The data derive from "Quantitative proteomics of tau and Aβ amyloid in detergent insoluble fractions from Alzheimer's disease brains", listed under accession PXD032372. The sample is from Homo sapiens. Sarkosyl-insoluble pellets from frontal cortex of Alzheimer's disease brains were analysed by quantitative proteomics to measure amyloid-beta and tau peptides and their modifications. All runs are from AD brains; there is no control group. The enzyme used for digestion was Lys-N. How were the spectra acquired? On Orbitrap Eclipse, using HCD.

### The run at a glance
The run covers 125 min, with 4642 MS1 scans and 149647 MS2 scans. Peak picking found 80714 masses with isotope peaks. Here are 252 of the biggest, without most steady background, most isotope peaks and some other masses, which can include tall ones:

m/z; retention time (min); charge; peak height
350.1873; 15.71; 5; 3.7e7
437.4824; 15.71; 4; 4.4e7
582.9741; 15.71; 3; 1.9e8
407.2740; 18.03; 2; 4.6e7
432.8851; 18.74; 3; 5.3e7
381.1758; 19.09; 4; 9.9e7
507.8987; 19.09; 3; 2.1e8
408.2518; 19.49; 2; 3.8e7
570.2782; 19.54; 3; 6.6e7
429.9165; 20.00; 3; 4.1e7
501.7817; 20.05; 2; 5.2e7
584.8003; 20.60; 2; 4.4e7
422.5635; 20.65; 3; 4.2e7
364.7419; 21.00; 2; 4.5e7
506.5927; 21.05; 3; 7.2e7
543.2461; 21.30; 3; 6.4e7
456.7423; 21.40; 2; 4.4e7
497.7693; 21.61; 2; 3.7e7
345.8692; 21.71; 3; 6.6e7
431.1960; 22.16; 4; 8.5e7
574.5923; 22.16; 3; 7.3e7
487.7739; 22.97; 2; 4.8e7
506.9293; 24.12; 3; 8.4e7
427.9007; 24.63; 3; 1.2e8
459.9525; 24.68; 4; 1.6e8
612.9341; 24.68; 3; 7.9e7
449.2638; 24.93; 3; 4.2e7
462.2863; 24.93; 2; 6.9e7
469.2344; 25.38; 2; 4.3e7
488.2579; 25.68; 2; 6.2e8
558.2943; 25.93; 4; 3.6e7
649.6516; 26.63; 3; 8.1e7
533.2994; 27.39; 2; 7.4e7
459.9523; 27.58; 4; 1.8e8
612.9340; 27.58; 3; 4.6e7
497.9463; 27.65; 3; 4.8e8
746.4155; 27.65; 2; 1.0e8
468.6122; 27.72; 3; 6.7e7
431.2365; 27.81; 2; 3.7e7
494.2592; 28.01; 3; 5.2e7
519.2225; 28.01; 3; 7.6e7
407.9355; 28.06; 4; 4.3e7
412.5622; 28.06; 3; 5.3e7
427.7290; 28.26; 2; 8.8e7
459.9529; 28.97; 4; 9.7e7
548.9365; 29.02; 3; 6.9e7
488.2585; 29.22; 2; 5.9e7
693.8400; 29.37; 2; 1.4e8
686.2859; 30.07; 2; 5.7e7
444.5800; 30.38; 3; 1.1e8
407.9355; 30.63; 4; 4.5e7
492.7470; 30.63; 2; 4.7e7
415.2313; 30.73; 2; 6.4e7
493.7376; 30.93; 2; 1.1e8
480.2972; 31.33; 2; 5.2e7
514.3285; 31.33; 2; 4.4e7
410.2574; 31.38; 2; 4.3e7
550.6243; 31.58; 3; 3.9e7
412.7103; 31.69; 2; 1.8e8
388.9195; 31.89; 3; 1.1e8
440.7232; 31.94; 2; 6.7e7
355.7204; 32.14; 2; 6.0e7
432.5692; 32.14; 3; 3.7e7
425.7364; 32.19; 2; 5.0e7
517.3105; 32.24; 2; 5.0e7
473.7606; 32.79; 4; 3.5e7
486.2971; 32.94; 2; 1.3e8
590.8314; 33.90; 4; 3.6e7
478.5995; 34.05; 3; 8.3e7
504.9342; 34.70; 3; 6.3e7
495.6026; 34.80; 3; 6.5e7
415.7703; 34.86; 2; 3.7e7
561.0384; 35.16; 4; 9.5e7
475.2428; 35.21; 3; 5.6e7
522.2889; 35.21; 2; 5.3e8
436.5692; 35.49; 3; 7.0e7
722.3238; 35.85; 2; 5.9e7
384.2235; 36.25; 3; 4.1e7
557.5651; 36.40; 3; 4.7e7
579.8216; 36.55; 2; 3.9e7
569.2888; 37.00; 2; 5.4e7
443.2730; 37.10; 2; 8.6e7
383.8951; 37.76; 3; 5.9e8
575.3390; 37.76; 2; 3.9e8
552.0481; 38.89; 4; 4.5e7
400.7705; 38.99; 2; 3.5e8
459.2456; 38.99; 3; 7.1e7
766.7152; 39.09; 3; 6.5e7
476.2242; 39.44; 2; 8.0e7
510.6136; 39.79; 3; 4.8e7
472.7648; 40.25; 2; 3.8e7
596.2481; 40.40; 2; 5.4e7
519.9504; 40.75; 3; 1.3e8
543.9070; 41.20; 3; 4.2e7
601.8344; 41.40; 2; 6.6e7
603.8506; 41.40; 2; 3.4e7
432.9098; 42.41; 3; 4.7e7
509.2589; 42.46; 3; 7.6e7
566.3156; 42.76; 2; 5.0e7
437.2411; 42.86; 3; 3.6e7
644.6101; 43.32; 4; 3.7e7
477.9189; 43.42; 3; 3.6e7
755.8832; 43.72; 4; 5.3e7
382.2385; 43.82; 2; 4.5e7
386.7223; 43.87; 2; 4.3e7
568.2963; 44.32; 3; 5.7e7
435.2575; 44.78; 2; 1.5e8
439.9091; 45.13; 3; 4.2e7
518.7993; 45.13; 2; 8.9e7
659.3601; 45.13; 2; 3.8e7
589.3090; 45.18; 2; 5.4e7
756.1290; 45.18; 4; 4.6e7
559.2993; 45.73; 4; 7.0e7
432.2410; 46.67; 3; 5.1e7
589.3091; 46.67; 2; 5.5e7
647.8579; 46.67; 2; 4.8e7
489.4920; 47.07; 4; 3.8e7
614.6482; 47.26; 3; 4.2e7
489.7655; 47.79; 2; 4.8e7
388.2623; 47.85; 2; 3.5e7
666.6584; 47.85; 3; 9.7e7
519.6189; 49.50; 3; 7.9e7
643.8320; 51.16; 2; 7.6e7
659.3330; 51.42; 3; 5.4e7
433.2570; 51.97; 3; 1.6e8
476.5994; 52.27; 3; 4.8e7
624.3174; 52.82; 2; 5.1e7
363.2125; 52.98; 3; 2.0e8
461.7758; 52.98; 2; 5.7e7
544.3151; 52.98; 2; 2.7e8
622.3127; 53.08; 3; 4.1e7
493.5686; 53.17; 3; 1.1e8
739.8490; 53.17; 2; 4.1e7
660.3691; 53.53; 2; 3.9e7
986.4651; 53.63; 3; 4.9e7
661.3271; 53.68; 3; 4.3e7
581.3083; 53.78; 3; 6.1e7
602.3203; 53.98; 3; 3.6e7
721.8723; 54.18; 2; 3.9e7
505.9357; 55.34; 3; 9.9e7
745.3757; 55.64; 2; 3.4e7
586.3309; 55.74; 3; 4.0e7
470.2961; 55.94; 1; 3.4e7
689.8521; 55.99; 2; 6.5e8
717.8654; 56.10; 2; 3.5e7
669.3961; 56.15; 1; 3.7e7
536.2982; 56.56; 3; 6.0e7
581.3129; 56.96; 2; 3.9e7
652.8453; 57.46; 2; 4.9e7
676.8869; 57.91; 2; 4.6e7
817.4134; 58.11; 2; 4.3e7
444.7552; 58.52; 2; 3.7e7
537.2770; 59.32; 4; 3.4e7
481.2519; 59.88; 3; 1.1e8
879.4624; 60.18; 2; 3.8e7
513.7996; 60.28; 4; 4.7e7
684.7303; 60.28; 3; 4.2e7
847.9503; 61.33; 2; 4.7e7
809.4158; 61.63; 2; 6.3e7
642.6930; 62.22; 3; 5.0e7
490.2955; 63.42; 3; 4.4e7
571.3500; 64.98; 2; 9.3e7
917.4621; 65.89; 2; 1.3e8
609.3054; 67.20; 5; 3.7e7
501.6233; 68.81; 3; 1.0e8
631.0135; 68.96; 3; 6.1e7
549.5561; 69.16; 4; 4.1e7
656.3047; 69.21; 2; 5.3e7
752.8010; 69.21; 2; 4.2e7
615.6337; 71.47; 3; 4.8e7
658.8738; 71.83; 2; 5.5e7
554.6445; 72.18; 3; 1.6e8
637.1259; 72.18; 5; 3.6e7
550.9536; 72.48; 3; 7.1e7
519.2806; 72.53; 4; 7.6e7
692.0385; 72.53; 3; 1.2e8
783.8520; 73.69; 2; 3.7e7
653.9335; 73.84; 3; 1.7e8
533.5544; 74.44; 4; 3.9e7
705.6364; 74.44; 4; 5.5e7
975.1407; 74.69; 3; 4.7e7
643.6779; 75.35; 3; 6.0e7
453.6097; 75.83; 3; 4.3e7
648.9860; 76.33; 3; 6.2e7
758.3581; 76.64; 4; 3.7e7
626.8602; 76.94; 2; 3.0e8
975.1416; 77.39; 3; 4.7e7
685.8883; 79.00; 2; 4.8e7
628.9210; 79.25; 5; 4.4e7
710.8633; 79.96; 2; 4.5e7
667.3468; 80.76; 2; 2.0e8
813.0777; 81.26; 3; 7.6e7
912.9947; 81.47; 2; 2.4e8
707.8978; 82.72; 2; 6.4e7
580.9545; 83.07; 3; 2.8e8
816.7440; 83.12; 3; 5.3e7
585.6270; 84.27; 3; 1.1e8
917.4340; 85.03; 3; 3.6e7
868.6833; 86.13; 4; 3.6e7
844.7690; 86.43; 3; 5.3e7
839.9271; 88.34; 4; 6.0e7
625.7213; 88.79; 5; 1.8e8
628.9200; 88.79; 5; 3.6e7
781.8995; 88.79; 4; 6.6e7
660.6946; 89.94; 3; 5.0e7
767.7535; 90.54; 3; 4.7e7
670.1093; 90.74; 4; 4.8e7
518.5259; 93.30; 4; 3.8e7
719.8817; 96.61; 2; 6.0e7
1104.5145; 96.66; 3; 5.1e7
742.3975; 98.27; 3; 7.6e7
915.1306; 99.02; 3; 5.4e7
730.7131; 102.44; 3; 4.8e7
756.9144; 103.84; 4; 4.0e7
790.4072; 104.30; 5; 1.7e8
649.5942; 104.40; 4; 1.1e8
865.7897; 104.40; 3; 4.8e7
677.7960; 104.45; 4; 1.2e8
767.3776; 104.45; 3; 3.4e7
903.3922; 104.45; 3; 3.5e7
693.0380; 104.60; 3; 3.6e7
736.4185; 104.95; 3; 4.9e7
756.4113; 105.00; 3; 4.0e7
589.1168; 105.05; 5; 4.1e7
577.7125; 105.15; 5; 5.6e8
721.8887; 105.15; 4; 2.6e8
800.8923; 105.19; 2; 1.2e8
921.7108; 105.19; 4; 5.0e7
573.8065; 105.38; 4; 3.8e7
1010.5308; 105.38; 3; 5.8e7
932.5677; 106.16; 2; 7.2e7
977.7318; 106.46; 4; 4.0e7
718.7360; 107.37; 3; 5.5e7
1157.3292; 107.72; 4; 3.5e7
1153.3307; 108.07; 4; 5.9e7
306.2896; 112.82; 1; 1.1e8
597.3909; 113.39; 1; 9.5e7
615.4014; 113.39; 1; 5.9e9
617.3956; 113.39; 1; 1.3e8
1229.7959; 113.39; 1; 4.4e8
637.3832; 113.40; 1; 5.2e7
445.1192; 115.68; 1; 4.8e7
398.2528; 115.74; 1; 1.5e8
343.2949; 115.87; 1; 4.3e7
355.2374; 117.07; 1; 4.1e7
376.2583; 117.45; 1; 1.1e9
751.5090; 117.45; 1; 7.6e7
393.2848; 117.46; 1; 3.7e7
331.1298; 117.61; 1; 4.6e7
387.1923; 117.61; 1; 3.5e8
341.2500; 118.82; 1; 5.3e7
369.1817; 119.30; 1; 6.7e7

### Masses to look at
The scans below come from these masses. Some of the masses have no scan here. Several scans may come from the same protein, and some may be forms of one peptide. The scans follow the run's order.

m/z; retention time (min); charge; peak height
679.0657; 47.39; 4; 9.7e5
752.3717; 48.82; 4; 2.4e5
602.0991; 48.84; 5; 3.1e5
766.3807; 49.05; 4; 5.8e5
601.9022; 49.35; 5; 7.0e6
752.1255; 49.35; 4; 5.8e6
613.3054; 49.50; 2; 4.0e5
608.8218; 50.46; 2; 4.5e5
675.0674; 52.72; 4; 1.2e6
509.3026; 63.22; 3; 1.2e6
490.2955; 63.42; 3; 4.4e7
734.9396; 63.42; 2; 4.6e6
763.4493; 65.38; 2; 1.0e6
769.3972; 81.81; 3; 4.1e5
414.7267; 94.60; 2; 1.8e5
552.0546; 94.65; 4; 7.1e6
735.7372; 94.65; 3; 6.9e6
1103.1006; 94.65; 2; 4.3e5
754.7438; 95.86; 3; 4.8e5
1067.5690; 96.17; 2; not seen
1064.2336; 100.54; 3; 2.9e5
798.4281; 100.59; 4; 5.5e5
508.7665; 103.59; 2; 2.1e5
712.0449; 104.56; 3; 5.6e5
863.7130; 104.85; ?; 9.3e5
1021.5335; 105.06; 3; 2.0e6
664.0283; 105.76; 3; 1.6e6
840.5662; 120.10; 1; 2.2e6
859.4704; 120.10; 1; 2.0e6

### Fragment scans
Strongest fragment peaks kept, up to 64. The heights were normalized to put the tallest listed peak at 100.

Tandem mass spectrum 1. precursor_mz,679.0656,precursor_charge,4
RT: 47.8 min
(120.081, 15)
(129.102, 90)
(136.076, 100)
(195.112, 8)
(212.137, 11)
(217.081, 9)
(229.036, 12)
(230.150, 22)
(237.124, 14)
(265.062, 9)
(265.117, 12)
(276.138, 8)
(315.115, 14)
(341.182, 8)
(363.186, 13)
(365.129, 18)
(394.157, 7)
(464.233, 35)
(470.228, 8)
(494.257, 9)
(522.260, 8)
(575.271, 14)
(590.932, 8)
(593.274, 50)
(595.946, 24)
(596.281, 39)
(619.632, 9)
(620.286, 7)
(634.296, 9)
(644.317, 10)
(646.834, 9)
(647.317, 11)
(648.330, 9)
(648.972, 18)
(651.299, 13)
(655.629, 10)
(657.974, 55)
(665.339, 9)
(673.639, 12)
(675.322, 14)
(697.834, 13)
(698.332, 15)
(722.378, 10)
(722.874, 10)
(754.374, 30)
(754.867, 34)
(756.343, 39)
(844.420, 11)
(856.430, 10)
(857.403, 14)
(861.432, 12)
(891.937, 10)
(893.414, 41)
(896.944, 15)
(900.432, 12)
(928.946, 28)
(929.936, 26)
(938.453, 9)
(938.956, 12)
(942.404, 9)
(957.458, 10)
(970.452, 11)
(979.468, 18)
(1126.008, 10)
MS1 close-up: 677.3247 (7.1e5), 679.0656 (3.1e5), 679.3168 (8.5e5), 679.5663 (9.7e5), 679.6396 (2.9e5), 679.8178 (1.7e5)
Top candidate: KM[Oxidation]LPDKDC[Carbamidomethyl]RYALYDATYETKES 0.99
From: Cofilin-1 (CFL1, P23528)
Assigned peaks: 363.186 [y3], 464.233 [y4], 593.274 [y5], 756.343 [y6], 857.403 [y7], 276.138 [b2], 195.112 [b3(2+)], 844.420 [b7], 697.834 [b11(2+)], 754.374 [b12(2+)], 893.414 [b14(2+)], 595.946 [b14(3+)], 928.946 [b15(2+)], 619.632 [b15(3+)], 979.468 [b16(2+)], 217.081 [y2-18], 575.271 [y5-18], 651.299 [y11-18(2+)], 970.452 [b16-18(2+)], 230.150 [int(TK)], 237.124 [int(TY-28)], 265.117 [int(TY)], 341.182 [int(PDK)], 522.260 [int(YETK)], 136.076 [Imm-Y], 596.281 [b14(3+)+i], 698.332 [b11(2+)+i]

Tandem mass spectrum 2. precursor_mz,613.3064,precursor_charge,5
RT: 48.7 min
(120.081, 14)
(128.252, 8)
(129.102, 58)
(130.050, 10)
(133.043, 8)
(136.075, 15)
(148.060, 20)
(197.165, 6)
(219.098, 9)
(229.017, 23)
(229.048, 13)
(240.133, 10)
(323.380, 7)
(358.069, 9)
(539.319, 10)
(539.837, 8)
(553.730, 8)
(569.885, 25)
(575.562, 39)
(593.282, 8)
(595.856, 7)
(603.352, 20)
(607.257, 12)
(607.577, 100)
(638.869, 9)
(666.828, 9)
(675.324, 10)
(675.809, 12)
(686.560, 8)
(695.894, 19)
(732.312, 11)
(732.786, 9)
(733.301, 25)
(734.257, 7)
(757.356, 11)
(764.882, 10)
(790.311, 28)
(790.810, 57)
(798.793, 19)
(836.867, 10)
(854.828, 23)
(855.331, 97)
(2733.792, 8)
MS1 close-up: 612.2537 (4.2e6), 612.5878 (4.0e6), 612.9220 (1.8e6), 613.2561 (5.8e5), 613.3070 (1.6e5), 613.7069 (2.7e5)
Top candidate: KLTGIKH[Carbamidomethyl]ELQANC[Carbamidomethyl]YEEVKDRC[Carbamidomethyl]TLAE 0.20; KLTGIK[Carbamidomethyl]HELQANC[Carbamidomethyl]YEEVKDRC[Carbamidomethyl]TLAE 0.10; KLTGIKHE[Carbamidomethyl]LQANC[Carbamidomethyl]YEEVKDRC[Carbamidomethyl]TLAE 0.05
Too few site-determining ions to place the modification firmly.
From: Cofilin-1 (CFL1, P23528), if the peptide is right
Assigned peaks under the best match: 148.060 [y1], 219.098 [y2], 675.324 [y11(2+)], 836.867 [y13(2+)], 539.319 [b9(2+)], 603.352 [b10(2+)], 638.869 [b11(2+)], 695.894 [b12(2+)], 130.050 [y1-18], 133.043 [Imm-C(cam)], 136.075 [Imm-Y]

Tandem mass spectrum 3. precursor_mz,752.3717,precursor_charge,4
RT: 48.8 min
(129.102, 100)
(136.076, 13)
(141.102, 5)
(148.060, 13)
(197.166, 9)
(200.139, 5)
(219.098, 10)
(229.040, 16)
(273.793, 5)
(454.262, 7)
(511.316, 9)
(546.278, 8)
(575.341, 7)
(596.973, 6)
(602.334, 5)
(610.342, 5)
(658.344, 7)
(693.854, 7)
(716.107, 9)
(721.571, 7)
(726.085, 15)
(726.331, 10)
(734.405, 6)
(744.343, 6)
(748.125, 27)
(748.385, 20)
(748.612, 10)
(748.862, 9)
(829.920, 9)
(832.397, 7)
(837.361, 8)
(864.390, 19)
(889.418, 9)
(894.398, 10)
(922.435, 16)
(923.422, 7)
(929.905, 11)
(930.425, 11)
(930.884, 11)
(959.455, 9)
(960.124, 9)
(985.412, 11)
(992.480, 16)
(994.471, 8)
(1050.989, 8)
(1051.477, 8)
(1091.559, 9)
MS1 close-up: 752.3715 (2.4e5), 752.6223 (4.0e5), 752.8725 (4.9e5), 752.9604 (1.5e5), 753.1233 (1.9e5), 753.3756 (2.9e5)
Top candidate: KLTGIKHELQAN[Deamidated]C[Carbamidomethyl]YEEVKDRC[Carbamidomethyl]TLAE 0.60
From: Cofilin-1 (CFL1, P23528), if the peptide is right
Assigned peaks: 148.060 [y1], 219.098 [y2], 864.390 [y7], 992.480 [y8], 1091.559 [y9], 546.278 [y9(2+)], 894.398 [y14(2+)], 929.905 [y15(2+)], 922.435 [y23(3+)], 960.124 [y24(3+)], 985.412 [y16-17(2+)], 748.125 [p-17(4+)], 136.076 [Imm-Y]

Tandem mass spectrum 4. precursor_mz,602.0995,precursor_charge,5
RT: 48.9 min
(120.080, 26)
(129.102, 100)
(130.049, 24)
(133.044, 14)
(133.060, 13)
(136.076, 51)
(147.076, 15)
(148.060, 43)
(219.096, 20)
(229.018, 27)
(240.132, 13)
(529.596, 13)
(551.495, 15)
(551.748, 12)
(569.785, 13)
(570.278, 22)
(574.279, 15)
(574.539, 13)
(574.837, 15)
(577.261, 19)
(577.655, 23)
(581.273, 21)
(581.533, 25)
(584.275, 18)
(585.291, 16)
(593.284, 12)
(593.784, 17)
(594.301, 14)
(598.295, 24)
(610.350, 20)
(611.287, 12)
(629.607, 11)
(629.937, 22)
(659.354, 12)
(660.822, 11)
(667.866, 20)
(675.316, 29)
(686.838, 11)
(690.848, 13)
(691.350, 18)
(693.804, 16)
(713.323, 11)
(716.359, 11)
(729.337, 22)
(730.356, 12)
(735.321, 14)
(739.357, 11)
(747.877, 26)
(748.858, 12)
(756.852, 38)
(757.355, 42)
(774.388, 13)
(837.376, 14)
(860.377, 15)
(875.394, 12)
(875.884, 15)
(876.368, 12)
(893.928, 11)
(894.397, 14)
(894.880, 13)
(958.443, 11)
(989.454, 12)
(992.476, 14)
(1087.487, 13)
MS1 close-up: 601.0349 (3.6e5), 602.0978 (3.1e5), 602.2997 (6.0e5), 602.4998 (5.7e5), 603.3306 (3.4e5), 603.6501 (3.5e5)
Top candidate: KLTGIKHELQAN[Deamidated]C[Carbamidomethyl]YEEVKDRC[Carbamidomethyl]TLAE 0.80
From: Cofilin-1 (CFL1, P23528), if the peptide is right
Assigned peaks: 148.060 [y1], 219.096 [y2], 992.476 [y8], 675.316 [y11(2+)], 756.852 [y12(2+)], 894.397 [y14(2+)], 574.837 [b10(2+)], 610.350 [b11(2+)], 667.866 [b12(2+)], 747.877 [b13(2+)], 893.928 [b15(2+)], 958.443 [b16(2+)], 130.049 [y1-18], 659.354 [b12-17(2+)], 739.357 [b13-17(2+)], 133.044 [Imm-C(cam)], 136.076 [Imm-Y], 757.355 [y12(2+)+i]

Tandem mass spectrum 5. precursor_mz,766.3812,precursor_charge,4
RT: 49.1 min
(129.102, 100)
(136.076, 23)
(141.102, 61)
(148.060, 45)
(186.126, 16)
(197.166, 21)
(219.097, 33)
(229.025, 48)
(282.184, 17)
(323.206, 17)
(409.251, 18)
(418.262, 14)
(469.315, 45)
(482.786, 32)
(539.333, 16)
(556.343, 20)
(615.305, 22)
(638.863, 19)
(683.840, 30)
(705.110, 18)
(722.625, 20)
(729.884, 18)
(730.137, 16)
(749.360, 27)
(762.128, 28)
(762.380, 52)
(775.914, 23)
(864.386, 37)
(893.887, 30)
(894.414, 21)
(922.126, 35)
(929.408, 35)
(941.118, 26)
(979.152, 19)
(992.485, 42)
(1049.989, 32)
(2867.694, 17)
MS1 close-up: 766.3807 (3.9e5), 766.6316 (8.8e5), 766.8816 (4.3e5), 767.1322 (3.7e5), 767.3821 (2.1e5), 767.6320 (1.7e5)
Top candidate: KLTGIKH[Carbamidomethyl]ELQANC[Carbamidomethyl]YEEVKDRC[Carbamidomethyl]TLAE 0.30; [Carbamidomethyl]-KLTGIKHELQANC[Carbamidomethyl]YEEVKDRC[Carbamidomethyl]TLAE 0.20; KLTGIK[Carbamidomethyl]HELQANC[Carbamidomethyl]YEEVKDRC[Carbamidomethyl]TLAE 0.10; K[Carbamidomethyl]LTGIKHELQANC[Carbamidomethyl]YEEVKDRC[Carbamidomethyl]TLAE 0.05
Too few site-determining ions to place the modification firmly.
From: Cofilin-1 (CFL1, P23528), if the peptide is right
Assigned peaks under the best match: 148.060 [y1], 219.097 [y2], 749.360 [y6], 864.386 [y7], 992.485 [y8], 893.887 [y14(2+)], 929.408 [y15(2+)], 1049.989 [y17(2+)], 941.118 [y23(3+)], 418.262 [b7(2+)], 482.786 [b8(2+)], 539.333 [b9(2+)], 638.863 [b11(2+)], 775.914 [b13(2+)], 409.251 [b7-18(2+)], 762.128 [p-17(4+)], 136.076 [Imm-Y], 762.380 [p-17(4+)+i]

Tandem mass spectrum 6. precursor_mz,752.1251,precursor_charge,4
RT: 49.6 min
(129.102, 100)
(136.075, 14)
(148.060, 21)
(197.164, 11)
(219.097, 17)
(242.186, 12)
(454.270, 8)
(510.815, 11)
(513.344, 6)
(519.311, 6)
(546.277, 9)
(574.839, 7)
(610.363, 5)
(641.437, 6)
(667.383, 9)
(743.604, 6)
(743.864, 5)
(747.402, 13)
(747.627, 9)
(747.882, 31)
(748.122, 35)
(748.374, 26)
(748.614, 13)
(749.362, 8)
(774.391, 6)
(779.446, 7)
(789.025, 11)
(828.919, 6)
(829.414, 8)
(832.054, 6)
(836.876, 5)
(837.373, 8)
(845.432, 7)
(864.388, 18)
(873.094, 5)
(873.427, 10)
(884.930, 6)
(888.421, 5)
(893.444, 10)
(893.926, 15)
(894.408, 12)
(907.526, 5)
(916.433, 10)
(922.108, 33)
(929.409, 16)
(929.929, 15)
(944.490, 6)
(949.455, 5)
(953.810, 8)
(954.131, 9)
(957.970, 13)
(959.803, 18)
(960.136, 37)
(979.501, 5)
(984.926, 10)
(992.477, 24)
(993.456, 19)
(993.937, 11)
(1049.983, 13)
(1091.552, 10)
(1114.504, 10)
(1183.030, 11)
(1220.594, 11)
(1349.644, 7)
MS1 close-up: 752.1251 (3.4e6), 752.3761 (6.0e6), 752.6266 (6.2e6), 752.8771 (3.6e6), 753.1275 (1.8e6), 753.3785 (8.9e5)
Top candidate: KLTGIKHELQANC[Carbamidomethyl]YEEVKDRC[Carbamidomethyl]TLAE 0.99
From: Cofilin-1 (CFL1, P23528)
Assigned peaks: 148.060 [y1], 219.097 [y2], 749.362 [y6], 864.388 [y7], 992.477 [y8], 1091.552 [y9], 546.277 [y9(2+)], 1220.594 [y10], 1349.644 [y11], 836.876 [y13(2+)], 929.409 [y15(2+)], 1049.983 [y17(2+)], 1114.504 [y18(2+)], 1183.030 [y19(2+)], 789.025 [y19(3+)], 888.421 [y22(3+)], 922.108 [y23(3+)], 959.803 [y24(3+)], 242.186 [b2], 513.344 [b5], 641.437 [b6], 907.526 [b8], 454.270 [b8(2+)], 510.815 [b9(2+)], 574.839 [b10(2+)], 610.363 [b11(2+)], 667.383 [b12(2+)], 747.402 [b13(2+)], 828.919 [b14(2+)], 893.444 [b15(2+)], 957.970 [b16(2+)], 984.926 [y16-17(2+)], 884.930 [b15-17(2+)], 949.455 [b16-17(2+)], 747.627 [p-18(4+)], 136.075 [Imm-Y], 747.882 [p-18(4+)+i], 829.414 [b14(2+)+i], 837.373 [y13(2+)+i], 960.136 [y24(3+)+i]

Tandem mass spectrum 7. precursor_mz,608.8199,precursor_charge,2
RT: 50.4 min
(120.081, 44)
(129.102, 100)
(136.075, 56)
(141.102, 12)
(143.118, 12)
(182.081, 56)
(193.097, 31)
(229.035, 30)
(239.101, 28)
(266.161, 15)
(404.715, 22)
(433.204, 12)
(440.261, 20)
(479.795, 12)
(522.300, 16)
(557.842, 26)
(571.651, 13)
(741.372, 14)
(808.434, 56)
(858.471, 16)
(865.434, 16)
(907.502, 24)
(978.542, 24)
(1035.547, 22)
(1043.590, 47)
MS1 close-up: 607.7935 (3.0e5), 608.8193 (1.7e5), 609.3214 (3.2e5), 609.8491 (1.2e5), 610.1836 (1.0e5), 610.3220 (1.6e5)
Top candidate: KHLDLSNVAGY 0.99
From: Protein kinase C and casein kinase substrate in neurons protein 2 (PACSIN2, Q9UNF0)
Assigned peaks: 182.081 [y1], 239.101 [y2], 266.161 [b2], 808.434 [b7], 404.715 [b7(2+)], 907.502 [b8], 978.542 [b9], 1035.547 [b10], 136.075 [Imm-Y]

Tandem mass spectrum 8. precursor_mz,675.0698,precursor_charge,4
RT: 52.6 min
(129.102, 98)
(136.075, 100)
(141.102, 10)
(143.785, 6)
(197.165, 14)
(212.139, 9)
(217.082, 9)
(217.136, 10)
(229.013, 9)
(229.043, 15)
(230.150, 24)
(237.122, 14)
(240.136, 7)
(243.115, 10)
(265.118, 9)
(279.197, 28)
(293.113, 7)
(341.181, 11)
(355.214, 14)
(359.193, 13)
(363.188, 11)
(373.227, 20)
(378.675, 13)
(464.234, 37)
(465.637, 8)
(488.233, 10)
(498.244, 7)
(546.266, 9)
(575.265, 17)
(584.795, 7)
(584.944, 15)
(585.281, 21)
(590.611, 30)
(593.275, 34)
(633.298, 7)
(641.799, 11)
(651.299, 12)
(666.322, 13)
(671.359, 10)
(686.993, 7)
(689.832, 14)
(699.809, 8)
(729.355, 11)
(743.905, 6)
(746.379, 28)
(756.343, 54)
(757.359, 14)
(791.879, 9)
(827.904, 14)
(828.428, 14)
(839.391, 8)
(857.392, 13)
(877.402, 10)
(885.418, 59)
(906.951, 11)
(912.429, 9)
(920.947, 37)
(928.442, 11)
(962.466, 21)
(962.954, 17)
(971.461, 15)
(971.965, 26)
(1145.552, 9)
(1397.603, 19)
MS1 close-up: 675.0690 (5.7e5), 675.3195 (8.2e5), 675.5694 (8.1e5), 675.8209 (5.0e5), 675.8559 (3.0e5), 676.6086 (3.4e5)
Relative to scan 1, this peptide measures about 15.98 Da lighter. Shared peaks include scan 1's y3, y4, y5, y6 and y7. Shifted by that mass, divided by the ion's charge: scan 1's b7 to 828.428, b11(2+) to 689.832, b12(2+) to 746.379, b14(2+) to 885.418, b14(3+) to 590.611.
Top candidate: KMLPDKDC[Carbamidomethyl]RYALYDATYETKES 0.99
From: Cofilin-1 (CFL1, P23528)
Assigned peaks: 363.188 [y3], 464.234 [y4], 593.275 [y5], 756.343 [y6], 378.675 [y6(2+)], 857.392 [y7], 928.442 [y8], 373.227 [b3], 828.428 [b7], 689.832 [b11(2+)], 746.379 [b12(2+)], 827.904 [b13(2+)], 885.418 [b14(2+)], 590.611 [b14(3+)], 920.947 [b15(2+)], 971.461 [b16(2+)], 217.082 [y2-18], 575.265 [y5-18], 839.391 [y7-18], 651.299 [y11-18(2+)], 243.115 [b2-17], 355.214 [b3-18], 912.429 [b15-17(2+)], 962.466 [b16-18(2+)], 962.954 [b16-17(2+)], 212.139 [int(TK-18)], 230.150 [int(TK)], 237.122 [int(TY-28)], 265.118 [int(TY)], 293.113 [int(YE)], 341.181 [int(PDK)], 359.193 [int(ETK)], 488.233 [int(ETKE)], 136.075 [Imm-Y], 971.965 [b16(2+)+i]

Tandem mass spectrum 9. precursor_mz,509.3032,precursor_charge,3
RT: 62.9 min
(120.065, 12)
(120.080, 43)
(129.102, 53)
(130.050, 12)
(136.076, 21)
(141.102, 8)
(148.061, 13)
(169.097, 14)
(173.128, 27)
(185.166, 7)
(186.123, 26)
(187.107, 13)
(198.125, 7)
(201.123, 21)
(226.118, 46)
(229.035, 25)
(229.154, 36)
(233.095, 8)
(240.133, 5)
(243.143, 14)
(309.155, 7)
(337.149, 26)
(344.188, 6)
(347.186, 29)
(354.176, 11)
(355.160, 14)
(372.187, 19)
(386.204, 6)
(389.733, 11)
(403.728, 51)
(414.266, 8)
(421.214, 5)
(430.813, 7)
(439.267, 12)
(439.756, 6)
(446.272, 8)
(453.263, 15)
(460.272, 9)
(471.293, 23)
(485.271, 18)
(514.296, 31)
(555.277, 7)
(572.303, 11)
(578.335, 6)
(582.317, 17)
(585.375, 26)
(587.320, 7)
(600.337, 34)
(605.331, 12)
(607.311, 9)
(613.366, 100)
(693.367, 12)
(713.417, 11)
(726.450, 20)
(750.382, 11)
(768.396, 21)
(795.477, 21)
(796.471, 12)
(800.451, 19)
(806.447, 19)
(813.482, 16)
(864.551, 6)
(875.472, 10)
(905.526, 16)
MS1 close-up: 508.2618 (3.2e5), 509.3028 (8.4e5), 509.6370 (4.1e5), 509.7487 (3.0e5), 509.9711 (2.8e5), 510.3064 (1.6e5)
Top candidate: KLGGSAVISLEGK[Carbamidomethyl]PL 0.70
From: Cofilin-1 (CFL1, P23528), if the peptide is right
Assigned peaks: 229.154 [y2], 414.266 [y3], 471.293 [y4], 600.337 [y5], 713.417 [y6], 800.451 [y7], 514.296 [b6], 613.366 [b7], 726.450 [b8], 813.482 [b9], 582.317 [y5-18], 141.102 [b3-18(2+)], 795.477 [b9-18], 585.375 [a7], 354.176 [int(EGK[Carbamidomethyl]-18)], 372.187 [int(EGK[Carbamidomethyl])], 485.271 [int(LEGK[Carbamidomethyl])]

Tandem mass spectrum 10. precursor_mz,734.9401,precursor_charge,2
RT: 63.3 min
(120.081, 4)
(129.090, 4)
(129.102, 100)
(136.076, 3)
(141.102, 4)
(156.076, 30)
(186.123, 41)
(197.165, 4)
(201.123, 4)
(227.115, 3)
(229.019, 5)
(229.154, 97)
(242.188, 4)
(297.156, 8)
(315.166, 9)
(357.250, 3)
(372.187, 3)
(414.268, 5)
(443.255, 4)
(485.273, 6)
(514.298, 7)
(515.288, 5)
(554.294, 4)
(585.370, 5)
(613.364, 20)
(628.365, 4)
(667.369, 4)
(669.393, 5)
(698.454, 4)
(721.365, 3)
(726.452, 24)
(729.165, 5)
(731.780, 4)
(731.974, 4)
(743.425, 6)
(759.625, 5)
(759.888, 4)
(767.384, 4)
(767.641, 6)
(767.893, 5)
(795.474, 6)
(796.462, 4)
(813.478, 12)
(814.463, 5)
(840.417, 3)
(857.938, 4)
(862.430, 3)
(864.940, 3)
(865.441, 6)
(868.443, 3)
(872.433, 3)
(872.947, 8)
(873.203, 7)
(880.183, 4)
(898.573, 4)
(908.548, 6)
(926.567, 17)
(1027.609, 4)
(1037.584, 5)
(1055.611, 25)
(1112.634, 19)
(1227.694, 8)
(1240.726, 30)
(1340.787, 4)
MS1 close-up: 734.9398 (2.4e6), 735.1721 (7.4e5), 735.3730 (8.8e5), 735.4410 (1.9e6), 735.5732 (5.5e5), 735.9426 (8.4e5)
Top candidate: KLGGSAVISLEGKPL 0.99
From: Cofilin-1 (CFL1, P23528)
Assigned peaks: 229.154 [y2], 357.250 [y3], 414.268 [y4], 743.425 [y7], 1227.694 [y13], 1340.787 [y14], 242.188 [b2], 443.255 [b5], 514.298 [b6], 613.364 [b7], 726.452 [b8], 813.478 [b9], 926.567 [b10], 1055.611 [b11], 1112.634 [b12], 1240.726 [b13], 669.393 [b14(2+)], 795.474 [b9-18], 796.462 [b9-17], 908.548 [b10-18], 585.370 [a7], 698.454 [a8], 898.573 [a10], 1027.609 [a11], 186.123 [int(GK)], 201.123 [int(IS)], 297.156 [int(EGK-18)], 315.166 [int(EGK)]

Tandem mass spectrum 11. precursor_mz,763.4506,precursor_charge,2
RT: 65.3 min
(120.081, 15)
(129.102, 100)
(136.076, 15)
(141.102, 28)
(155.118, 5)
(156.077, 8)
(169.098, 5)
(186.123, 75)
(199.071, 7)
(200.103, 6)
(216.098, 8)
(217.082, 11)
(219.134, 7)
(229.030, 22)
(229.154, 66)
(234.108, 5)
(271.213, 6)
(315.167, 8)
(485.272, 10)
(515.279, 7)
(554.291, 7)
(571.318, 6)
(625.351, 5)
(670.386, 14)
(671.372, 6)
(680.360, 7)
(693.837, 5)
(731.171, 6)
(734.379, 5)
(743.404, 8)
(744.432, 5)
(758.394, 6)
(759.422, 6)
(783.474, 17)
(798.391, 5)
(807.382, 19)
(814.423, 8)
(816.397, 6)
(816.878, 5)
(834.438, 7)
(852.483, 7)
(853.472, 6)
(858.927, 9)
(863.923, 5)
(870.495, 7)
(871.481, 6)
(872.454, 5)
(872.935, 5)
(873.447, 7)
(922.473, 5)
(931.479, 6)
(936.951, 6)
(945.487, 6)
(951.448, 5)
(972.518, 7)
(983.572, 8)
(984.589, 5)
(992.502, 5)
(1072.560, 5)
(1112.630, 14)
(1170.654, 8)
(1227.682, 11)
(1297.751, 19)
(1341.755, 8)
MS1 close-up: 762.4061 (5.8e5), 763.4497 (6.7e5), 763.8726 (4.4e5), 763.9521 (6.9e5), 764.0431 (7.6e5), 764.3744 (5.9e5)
Against scan 10, the neutral mass is about 57.02 Da heavier. The peaks in common include scan 10's y2 and y13. Shifted by that mass: scan 10's b6 to 571.318, b7 to 670.386, b8 to 783.474, b9 to 870.495, b10 to 983.572.
Top candidate: K[Carbamidomethyl]LGGSAVISLEGKPL 0.70; [Carbamidomethyl]-KLGGSAVISLEGKPL 0.15
Too few site-determining ions to place the modification firmly.
From: Cofilin-1 (CFL1, P23528), if the peptide is right
Assigned peaks under the best match: 229.154 [y2], 1170.654 [y12], 1227.682 [y13], 571.318 [b6], 670.386 [b7], 783.474 [b8], 870.495 [b9], 983.572 [b10], 1112.630 [b11], 1297.751 [b13], 554.291 [b6-17], 852.483 [b9-18], 853.472 [b9-17], 271.213 [a2], 216.098 [int(GSA)], 315.167 [int(EGK)]

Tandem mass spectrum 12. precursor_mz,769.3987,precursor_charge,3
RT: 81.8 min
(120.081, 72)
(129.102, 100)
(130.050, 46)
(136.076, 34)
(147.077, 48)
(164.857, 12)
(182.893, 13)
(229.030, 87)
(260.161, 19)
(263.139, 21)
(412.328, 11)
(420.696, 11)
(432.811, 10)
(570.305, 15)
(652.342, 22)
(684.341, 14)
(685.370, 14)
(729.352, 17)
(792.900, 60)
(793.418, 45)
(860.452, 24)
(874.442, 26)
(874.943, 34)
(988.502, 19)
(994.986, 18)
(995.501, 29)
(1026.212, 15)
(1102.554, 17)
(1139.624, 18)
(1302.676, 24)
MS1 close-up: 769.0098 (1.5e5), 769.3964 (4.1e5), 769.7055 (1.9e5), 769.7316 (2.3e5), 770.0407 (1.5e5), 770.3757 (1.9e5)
Top candidate: KGRLDN[Deamidated]GQVGLYPANYVEAIQ 0.85
From: Protein kinase C and casein kinase substrate in neurons protein 2 (PACSIN2, Q9UNF0)
Assigned peaks: 147.077 [y1], 260.161 [y2], 685.370 [b6], 1139.624 [b11], 570.305 [b11(2+)], 1302.676 [b12], 792.900 [b15(2+)], 874.442 [b16(2+)], 988.502 [b18(2+)], 130.050 [y1-17], 136.076 [Imm-Y], 874.943 [b16(2+)+i]

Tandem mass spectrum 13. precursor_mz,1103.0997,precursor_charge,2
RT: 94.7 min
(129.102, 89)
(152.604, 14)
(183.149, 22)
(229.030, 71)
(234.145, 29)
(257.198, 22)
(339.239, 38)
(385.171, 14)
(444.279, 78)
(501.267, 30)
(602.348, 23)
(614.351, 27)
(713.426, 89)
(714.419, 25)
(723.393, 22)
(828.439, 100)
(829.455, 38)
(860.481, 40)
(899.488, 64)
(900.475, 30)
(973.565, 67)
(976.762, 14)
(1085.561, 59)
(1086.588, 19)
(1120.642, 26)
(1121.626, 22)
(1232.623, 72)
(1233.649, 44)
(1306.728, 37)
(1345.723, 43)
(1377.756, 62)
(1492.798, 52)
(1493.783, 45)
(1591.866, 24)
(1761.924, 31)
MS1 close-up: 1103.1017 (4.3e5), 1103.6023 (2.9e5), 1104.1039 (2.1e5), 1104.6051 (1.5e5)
Top candidate: KKEDLVFIFWAPESAPLKS 0.99
From: Cofilin-1 (CFL1, P23528) (or a close relative)
Assigned peaks: 234.145 [y2], 444.279 [y4], 602.348 [y6], 828.439 [y8], 899.488 [y9], 1085.561 [y10], 1232.623 [y11], 1345.723 [y12], 1492.798 [y13], 1591.866 [y14], 257.198 [b2], 501.267 [b4], 614.351 [b5], 713.426 [b6], 860.481 [b7], 973.565 [b8], 1120.642 [b9], 1306.728 [b10], 1377.756 [b11], 1761.924 [b15], 339.239 [int(PLK)], 385.171 [int(APES)]

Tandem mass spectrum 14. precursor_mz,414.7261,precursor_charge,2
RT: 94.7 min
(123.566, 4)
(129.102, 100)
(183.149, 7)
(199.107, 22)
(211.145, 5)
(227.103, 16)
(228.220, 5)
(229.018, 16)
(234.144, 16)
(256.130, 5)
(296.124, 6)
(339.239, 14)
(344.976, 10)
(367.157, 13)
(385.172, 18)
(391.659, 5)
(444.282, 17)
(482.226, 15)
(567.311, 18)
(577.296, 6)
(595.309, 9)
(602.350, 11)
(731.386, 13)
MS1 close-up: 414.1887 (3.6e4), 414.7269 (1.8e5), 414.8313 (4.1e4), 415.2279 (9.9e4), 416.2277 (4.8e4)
Compared with scan 13, this peptide measures about 1376.75 Da lighter. The peaks in common include that scan's y2, y4 and y6. Moved by the same mass: scan 13's b15 to 385.172 (b4 here).
Top candidate: PESAPLKS 0.99
From: Cofilin-1 (CFL1, P23528) (or a close relative)
Assigned peaks: 234.144 [y2], 444.282 [y4], 602.350 [y6], 731.386 [y7], 227.103 [b2], 385.172 [b4], 482.226 [b5], 595.309 [b6], 296.124 [b3-18], 367.157 [b4-18], 577.296 [b6-18], 199.107 [a2], 567.311 [a6], 183.149 [int(PL-28)], 211.145 [int(PL)], 256.130 [int(SAP)], 339.239 [int(PLK)]

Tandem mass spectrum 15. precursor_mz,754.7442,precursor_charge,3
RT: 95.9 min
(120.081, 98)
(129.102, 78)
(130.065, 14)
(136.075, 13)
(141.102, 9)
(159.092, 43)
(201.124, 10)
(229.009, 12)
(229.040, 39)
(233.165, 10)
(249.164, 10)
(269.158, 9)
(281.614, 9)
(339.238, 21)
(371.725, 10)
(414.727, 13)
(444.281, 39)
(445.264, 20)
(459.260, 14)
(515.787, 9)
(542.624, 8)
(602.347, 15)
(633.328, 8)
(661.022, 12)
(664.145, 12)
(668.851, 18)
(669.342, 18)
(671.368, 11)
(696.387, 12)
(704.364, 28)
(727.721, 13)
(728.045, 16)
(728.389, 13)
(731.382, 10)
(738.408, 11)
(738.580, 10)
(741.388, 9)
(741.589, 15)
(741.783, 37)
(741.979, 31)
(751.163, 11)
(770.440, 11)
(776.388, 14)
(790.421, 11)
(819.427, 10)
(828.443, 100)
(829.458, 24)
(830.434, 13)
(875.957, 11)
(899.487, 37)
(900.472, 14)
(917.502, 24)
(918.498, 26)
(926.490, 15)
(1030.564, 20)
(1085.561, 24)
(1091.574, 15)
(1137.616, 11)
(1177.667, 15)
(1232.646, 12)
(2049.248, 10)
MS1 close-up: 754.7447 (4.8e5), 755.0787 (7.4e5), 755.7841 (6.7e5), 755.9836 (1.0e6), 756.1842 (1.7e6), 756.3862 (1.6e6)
Top candidate: KK[Carbamidomethyl]EDLVFIFWAPESAPLKS 0.25; KKED[Carbamidomethyl]LVFIFWAPESAPLKS 0.25; KKE[Carbamidomethyl]DLVFIFWAPESAPLKS 0.20
Too few site-determining ions to place the modification firmly.
From: Cofilin-1 (CFL1, P23528) (or a close relative), if the peptide is right
Assigned peaks under the best match: 444.281 [y4], 602.347 [y6], 731.382 [y7], 828.443 [y8], 414.727 [y8(2+)], 899.487 [y9], 1085.561 [y10], 1232.646 [y11], 671.368 [b5], 770.440 [b6], 917.502 [b7], 459.260 [b7(2+)], 1177.667 [b9], 900.472 [b7-17], 339.238 [int(PLK)], 120.081 [Imm-F], 159.092 [Imm-W], 918.498 [b7+i]

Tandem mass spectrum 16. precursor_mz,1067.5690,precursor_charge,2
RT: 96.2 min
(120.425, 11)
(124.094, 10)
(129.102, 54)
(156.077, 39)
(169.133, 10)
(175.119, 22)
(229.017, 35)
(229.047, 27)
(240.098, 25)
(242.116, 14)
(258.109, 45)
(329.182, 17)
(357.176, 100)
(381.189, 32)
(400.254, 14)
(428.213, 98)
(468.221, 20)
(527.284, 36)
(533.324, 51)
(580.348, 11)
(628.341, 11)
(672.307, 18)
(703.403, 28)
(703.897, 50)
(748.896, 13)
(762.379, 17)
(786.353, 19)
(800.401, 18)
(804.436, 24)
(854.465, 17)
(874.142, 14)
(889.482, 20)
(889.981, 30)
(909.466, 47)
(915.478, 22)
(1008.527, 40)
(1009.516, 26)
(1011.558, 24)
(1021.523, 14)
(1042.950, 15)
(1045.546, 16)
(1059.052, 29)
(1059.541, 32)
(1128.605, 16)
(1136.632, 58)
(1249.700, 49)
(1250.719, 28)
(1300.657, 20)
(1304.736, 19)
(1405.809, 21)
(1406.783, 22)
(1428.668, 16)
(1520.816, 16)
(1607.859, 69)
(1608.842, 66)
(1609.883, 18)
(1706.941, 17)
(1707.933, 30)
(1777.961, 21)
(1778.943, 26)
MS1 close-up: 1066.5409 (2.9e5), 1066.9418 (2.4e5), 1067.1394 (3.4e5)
Top candidate: [Acetyl]-ASGVAVSDGVIKVFNDMKVR 0.99
From: Cofilin-1 (CFL1, P23528)
Assigned peaks: 175.119 [y1], 533.324 [y4], 762.379 [y6], 909.466 [y7], 1008.527 [y8], 1136.632 [y9], 1249.700 [y10], 1405.809 [y12], 703.403 [y12(2+)], 1520.816 [y13], 1607.859 [y14], 804.436 [y14(2+)], 1706.941 [y15], 1777.961 [y16], 889.482 [y16(2+)], 258.109 [b3], 357.176 [b4], 428.213 [b5], 527.284 [b6], 786.353 [b9], 240.098 [b3-18], 329.182 [a4], 1059.052 [p-17(2+)], 889.981 [y16(2+)+i], 1707.933 [y15+i]

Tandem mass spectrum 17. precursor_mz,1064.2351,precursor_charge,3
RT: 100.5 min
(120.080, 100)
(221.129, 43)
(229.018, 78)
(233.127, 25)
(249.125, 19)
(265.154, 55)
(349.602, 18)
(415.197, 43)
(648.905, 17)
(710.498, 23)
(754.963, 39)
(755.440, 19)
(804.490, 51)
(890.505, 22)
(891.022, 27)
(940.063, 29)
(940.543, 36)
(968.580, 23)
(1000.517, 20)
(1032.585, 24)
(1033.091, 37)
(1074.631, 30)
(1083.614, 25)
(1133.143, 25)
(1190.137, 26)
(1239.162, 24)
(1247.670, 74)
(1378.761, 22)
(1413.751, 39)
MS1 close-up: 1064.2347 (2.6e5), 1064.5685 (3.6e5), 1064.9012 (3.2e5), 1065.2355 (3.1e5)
Top candidate: KKNIILEEGKEILVGDVGQTVDDPYATFV 0.90
From: Cofilin-1 (CFL1, P23528)
Assigned peaks: 265.154 [y2], 710.498 [b6], 968.580 [b8], 754.963 [b13(2+)], 804.490 [b14(2+)], 890.505 [b16(2+)], 940.063 [b17(2+)], 1032.585 [b19(2+)], 1190.137 [b22(2+)], 1247.670 [b23(2+)], 1239.162 [b23-17(2+)], 221.129 [int(TF-28)], 249.125 [int(TF)], 120.080 [Imm-F], 1033.091 [b19(2+)+i]

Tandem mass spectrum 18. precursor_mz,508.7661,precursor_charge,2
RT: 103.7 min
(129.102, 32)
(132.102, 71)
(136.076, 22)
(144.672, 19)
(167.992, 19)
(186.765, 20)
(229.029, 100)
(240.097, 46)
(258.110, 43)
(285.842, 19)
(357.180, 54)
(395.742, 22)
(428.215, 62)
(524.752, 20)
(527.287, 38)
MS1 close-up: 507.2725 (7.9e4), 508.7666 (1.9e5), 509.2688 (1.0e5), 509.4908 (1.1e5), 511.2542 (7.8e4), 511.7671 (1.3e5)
Compared with scan 16, this peptide measures about 1117.61 Da lighter. The peaks in common include that scan's b3, b4, b5 and b6.
Top candidate: [Acetyl]-ASGVAVSDGVI 0.99
From: Cofilin-1 (CFL1, P23528)
Assigned peaks: 132.102 [y1], 258.110 [b3], 357.180 [b4], 428.215 [b5], 527.287 [b6], 240.097 [b3-18]

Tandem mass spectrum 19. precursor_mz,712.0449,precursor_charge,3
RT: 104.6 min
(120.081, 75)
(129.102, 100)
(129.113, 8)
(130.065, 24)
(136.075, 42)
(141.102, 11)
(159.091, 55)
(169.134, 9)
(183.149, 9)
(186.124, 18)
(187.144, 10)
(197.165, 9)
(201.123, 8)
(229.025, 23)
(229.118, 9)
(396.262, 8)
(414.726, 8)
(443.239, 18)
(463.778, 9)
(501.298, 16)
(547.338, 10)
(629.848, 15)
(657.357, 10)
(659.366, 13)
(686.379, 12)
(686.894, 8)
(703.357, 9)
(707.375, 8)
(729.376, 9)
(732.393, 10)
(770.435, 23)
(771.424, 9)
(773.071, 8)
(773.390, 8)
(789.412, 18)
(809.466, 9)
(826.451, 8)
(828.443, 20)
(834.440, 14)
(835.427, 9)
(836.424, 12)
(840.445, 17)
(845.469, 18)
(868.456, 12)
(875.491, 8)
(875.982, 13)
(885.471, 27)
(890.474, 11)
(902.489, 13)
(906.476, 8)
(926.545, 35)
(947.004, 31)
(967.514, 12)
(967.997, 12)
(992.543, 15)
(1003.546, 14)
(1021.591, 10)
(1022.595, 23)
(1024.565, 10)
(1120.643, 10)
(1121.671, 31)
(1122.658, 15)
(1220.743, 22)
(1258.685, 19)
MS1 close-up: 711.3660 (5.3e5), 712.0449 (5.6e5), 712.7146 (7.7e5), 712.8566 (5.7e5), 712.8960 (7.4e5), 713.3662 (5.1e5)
Top candidate: KEDLVFIFWAPESAPLK[Carbamidomethyl]S 0.35
From: Cofilin-1 (CFL1, P23528) (or a close relative), if the peptide is right
Assigned peaks: 501.298 [y4], 659.366 [y6], 885.471 [y8], 443.239 [y8(2+)], 732.393 [b6], 845.469 [b7], 992.543 [b8], 868.456 [y8-17], 828.443 [b7-17], 414.726 [b7-17(2+)], 729.376 [b12-18(2+)], 773.390 [b13-17(2+)], 396.262 [int(PLK[Carbamidomethyl])], 120.081 [Imm-F], 159.091 [Imm-W]

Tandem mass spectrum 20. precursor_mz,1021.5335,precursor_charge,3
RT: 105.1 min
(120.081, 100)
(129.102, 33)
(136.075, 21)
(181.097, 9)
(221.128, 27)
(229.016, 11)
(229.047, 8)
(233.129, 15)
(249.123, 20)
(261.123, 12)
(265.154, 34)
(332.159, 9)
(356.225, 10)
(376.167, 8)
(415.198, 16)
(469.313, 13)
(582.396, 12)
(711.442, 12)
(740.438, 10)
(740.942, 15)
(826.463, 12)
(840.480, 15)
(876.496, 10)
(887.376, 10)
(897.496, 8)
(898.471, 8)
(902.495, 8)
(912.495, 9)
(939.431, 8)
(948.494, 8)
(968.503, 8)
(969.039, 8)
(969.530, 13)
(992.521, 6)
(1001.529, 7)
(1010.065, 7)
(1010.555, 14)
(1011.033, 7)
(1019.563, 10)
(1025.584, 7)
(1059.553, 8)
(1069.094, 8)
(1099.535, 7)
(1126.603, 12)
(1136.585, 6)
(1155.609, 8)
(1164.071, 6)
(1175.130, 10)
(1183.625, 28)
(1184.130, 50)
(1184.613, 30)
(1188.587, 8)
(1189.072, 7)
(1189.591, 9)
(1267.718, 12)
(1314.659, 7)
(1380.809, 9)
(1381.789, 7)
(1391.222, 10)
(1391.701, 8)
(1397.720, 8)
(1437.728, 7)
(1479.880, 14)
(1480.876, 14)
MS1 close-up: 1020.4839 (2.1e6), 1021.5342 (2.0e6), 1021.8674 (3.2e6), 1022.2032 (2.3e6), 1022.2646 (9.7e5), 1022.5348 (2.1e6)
Relative to scan 17, this peptide measures about 128.10 Da lighter. Shared peaks include scan 17's y2. Moved by the same mass, divided by the ion's charge: that scan's b6 to 582.396 (b5 here), b8 to 840.480 (b7 here), b14(2+) to 740.438 (b13(2+) here), b16(2+) to 826.463 (b15(2+) here), b23(2+) to 1183.625 (b22(2+) here).
Top candidate: KNIILEEGKEILVGDVGQTVDDPYATFV 0.90
From: Cofilin-1 (CFL1, P23528)
Assigned peaks: 265.154 [y2], 356.225 [b3], 469.313 [b4], 582.396 [b5], 711.442 [b6], 840.480 [b7], 897.496 [b8], 1025.584 [b9], 1267.718 [b11], 1380.809 [b12], 1479.880 [b13], 740.438 [b13(2+)], 826.463 [b15(2+)], 1183.625 [b22(2+)], 1010.065 [b19-18(2+)], 1010.555 [b19-17(2+)], 1175.130 [b22-17(2+)], 1391.222 [b26-17(2+)], 221.128 [int(TF-28)], 233.129 [int(PY-28)], 249.123 [int(TF)], 261.123 [int(PY)], 332.159 [int(PYA)], 120.081 [Imm-F], 136.075 [Imm-Y], 740.942 [b13(2+)+i], 1184.130 [b22(2+)+i], 1480.876 [b13+i]

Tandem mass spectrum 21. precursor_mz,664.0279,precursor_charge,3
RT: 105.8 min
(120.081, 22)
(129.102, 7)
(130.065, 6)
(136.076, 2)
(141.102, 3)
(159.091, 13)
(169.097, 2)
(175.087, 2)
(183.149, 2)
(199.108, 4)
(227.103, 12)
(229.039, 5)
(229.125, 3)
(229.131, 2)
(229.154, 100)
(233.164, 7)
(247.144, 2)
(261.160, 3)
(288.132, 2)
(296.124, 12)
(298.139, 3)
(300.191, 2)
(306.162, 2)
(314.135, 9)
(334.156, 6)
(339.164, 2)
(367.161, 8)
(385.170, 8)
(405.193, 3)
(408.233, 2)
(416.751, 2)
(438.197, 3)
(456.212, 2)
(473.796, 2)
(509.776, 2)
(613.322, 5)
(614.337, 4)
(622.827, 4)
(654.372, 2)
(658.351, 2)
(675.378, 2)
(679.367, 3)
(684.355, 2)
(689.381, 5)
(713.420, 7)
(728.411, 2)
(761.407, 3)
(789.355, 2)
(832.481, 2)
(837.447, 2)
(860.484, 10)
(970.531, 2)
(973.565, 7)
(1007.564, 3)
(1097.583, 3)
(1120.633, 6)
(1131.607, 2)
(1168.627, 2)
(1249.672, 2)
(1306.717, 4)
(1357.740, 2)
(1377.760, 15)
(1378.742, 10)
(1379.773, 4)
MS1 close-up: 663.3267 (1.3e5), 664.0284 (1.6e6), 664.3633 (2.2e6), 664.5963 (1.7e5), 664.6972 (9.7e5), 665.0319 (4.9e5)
Compared with scan 13, this peptide measures about 215.12 Da lighter. Shared peaks include scan 13's b6, b7, b8, b9, b10 and b11. Shifted by that mass: scan 13's y4 to 229.154 (y2 here), y8 to 613.322 (y6 here), y9 to 684.355 (y7 here).
Top candidate: KKEDLVFIFWAPESAPL 0.99
From: Cofilin-1 (CFL1, P23528) (or a close relative)
Assigned peaks: 229.154 [y2], 300.191 [y3], 613.322 [y6], 684.355 [y7], 129.102 [b2(2+)], 713.420 [b6], 860.484 [b7], 973.565 [b8], 1120.633 [b9], 1306.717 [b10], 1377.760 [b11], 689.381 [b11(2+)], 658.351 [p-17(3+)], 141.102 [int(AP-28)], 169.097 [int(AP)], 199.108 [int(PE-28)], 227.103 [int(PE)], 233.164 [int(FI-28)], 247.144 [int(VF)], 261.160 [int(FI)], 296.124 [int(PES-18)], 298.139 [int(APE)], 306.162 [int(FW-28)], 314.135 [int(PES)], 334.156 [int(FW)], 385.170 [int(APES)], 405.193 [int(FWA)], 120.081 [Imm-F], 159.091 [Imm-W]

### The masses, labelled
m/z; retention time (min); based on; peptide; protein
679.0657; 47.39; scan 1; KM[Oxidation]LPDKDC[Carbamidomethyl]RYALYDATYETKES; CFL1
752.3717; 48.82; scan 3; KLTGIKHELQAN[Deamidated]C[Carbamidomethyl]YEEVKDRC[Carbamidomethyl]TLAE (uncertain); CFL1, if the peptide is right
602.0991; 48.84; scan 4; KLTGIKHELQAN[Deamidated]C[Carbamidomethyl]YEEVKDRC[Carbamidomethyl]TLAE (uncertain); CFL1, if the peptide is right
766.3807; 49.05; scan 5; KLTGIKH[Carbamidomethyl]ELQANC[Carbamidomethyl]YEEVKDRC[Carbamidomethyl]TLAE (only a guess); CFL1, if the peptide is right
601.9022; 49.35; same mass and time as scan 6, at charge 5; KLTGIKHELQANC[Carbamidomethyl]YEEVKDRC[Carbamidomethyl]TLAE; CFL1
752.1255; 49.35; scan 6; KLTGIKHELQANC[Carbamidomethyl]YEEVKDRC[Carbamidomethyl]TLAE; CFL1
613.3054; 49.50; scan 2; KLTGIKH[Carbamidomethyl]ELQANC[Carbamidomethyl]YEEVKDRC[Carbamidomethyl]TLAE (only a guess); CFL1, if the peptide is right
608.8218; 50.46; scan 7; KHLDLSNVAGY; PACSIN2
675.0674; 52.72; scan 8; KMLPDKDC[Carbamidomethyl]RYALYDATYETKES; CFL1
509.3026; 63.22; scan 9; KLGGSAVISLEGK[Carbamidomethyl]PL (uncertain); CFL1, if the peptide is right
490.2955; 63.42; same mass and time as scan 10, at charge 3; KLGGSAVISLEGKPL; CFL1
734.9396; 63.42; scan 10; KLGGSAVISLEGKPL; CFL1
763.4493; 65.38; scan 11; K[Carbamidomethyl]LGGSAVISLEGKPL (uncertain); CFL1, if the peptide is right
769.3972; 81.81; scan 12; KGRLDN[Deamidated]GQVGLYPANYVEAIQ; PACSIN2
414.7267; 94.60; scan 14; PESAPLKS; CFL1 (or a close relative)
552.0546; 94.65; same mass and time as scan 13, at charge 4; KKEDLVFIFWAPESAPLKS; CFL1 (or a close relative)
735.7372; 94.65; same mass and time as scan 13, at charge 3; KKEDLVFIFWAPESAPLKS; CFL1 (or a close relative)
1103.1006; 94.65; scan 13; KKEDLVFIFWAPESAPLKS; CFL1 (or a close relative)
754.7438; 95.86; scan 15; KK[Carbamidomethyl]EDLVFIFWAPESAPLKS (only a guess); CFL1 (or a close relative), if the peptide is right
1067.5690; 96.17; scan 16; [Acetyl]-ASGVAVSDGVIKVFNDMKVR; CFL1
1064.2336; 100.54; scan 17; KKNIILEEGKEILVGDVGQTVDDPYATFV; CFL1
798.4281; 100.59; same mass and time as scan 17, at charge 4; KKNIILEEGKEILVGDVGQTVDDPYATFV; CFL1
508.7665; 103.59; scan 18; [Acetyl]-ASGVAVSDGVI; CFL1
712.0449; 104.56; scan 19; KEDLVFIFWAPESAPLK[Carbamidomethyl]S (only a guess); CFL1 (or a close relative), if the peptide is right
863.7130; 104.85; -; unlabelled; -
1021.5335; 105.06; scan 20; KNIILEEGKEILVGDVGQTVDDPYATFV; CFL1
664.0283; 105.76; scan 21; KKEDLVFIFWAPESAPL; CFL1 (or a close relative)
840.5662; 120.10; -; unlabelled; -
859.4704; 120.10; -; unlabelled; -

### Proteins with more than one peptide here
- Scans 1, 6, 8, 10, 13, 14, 16, 17, 18, 20 and 21: 10 peptides of Cofilin-1 (CFL1, P23528). These scans cover residues 2-21, 44-113 and 127-166 of its 166 residues. 3 of the peptides could also come from a close relative. Scans 2, 3, 4, 5, 9, 11, 15 and 19 may belong here too.
- Scans 7 and 12: 2 peptides of Protein kinase C and casein kinase substrate in neurons protein 2 (PACSIN2, Q9UNF0). These scans cover residues 253-263 and 466-486 of its 486 residues.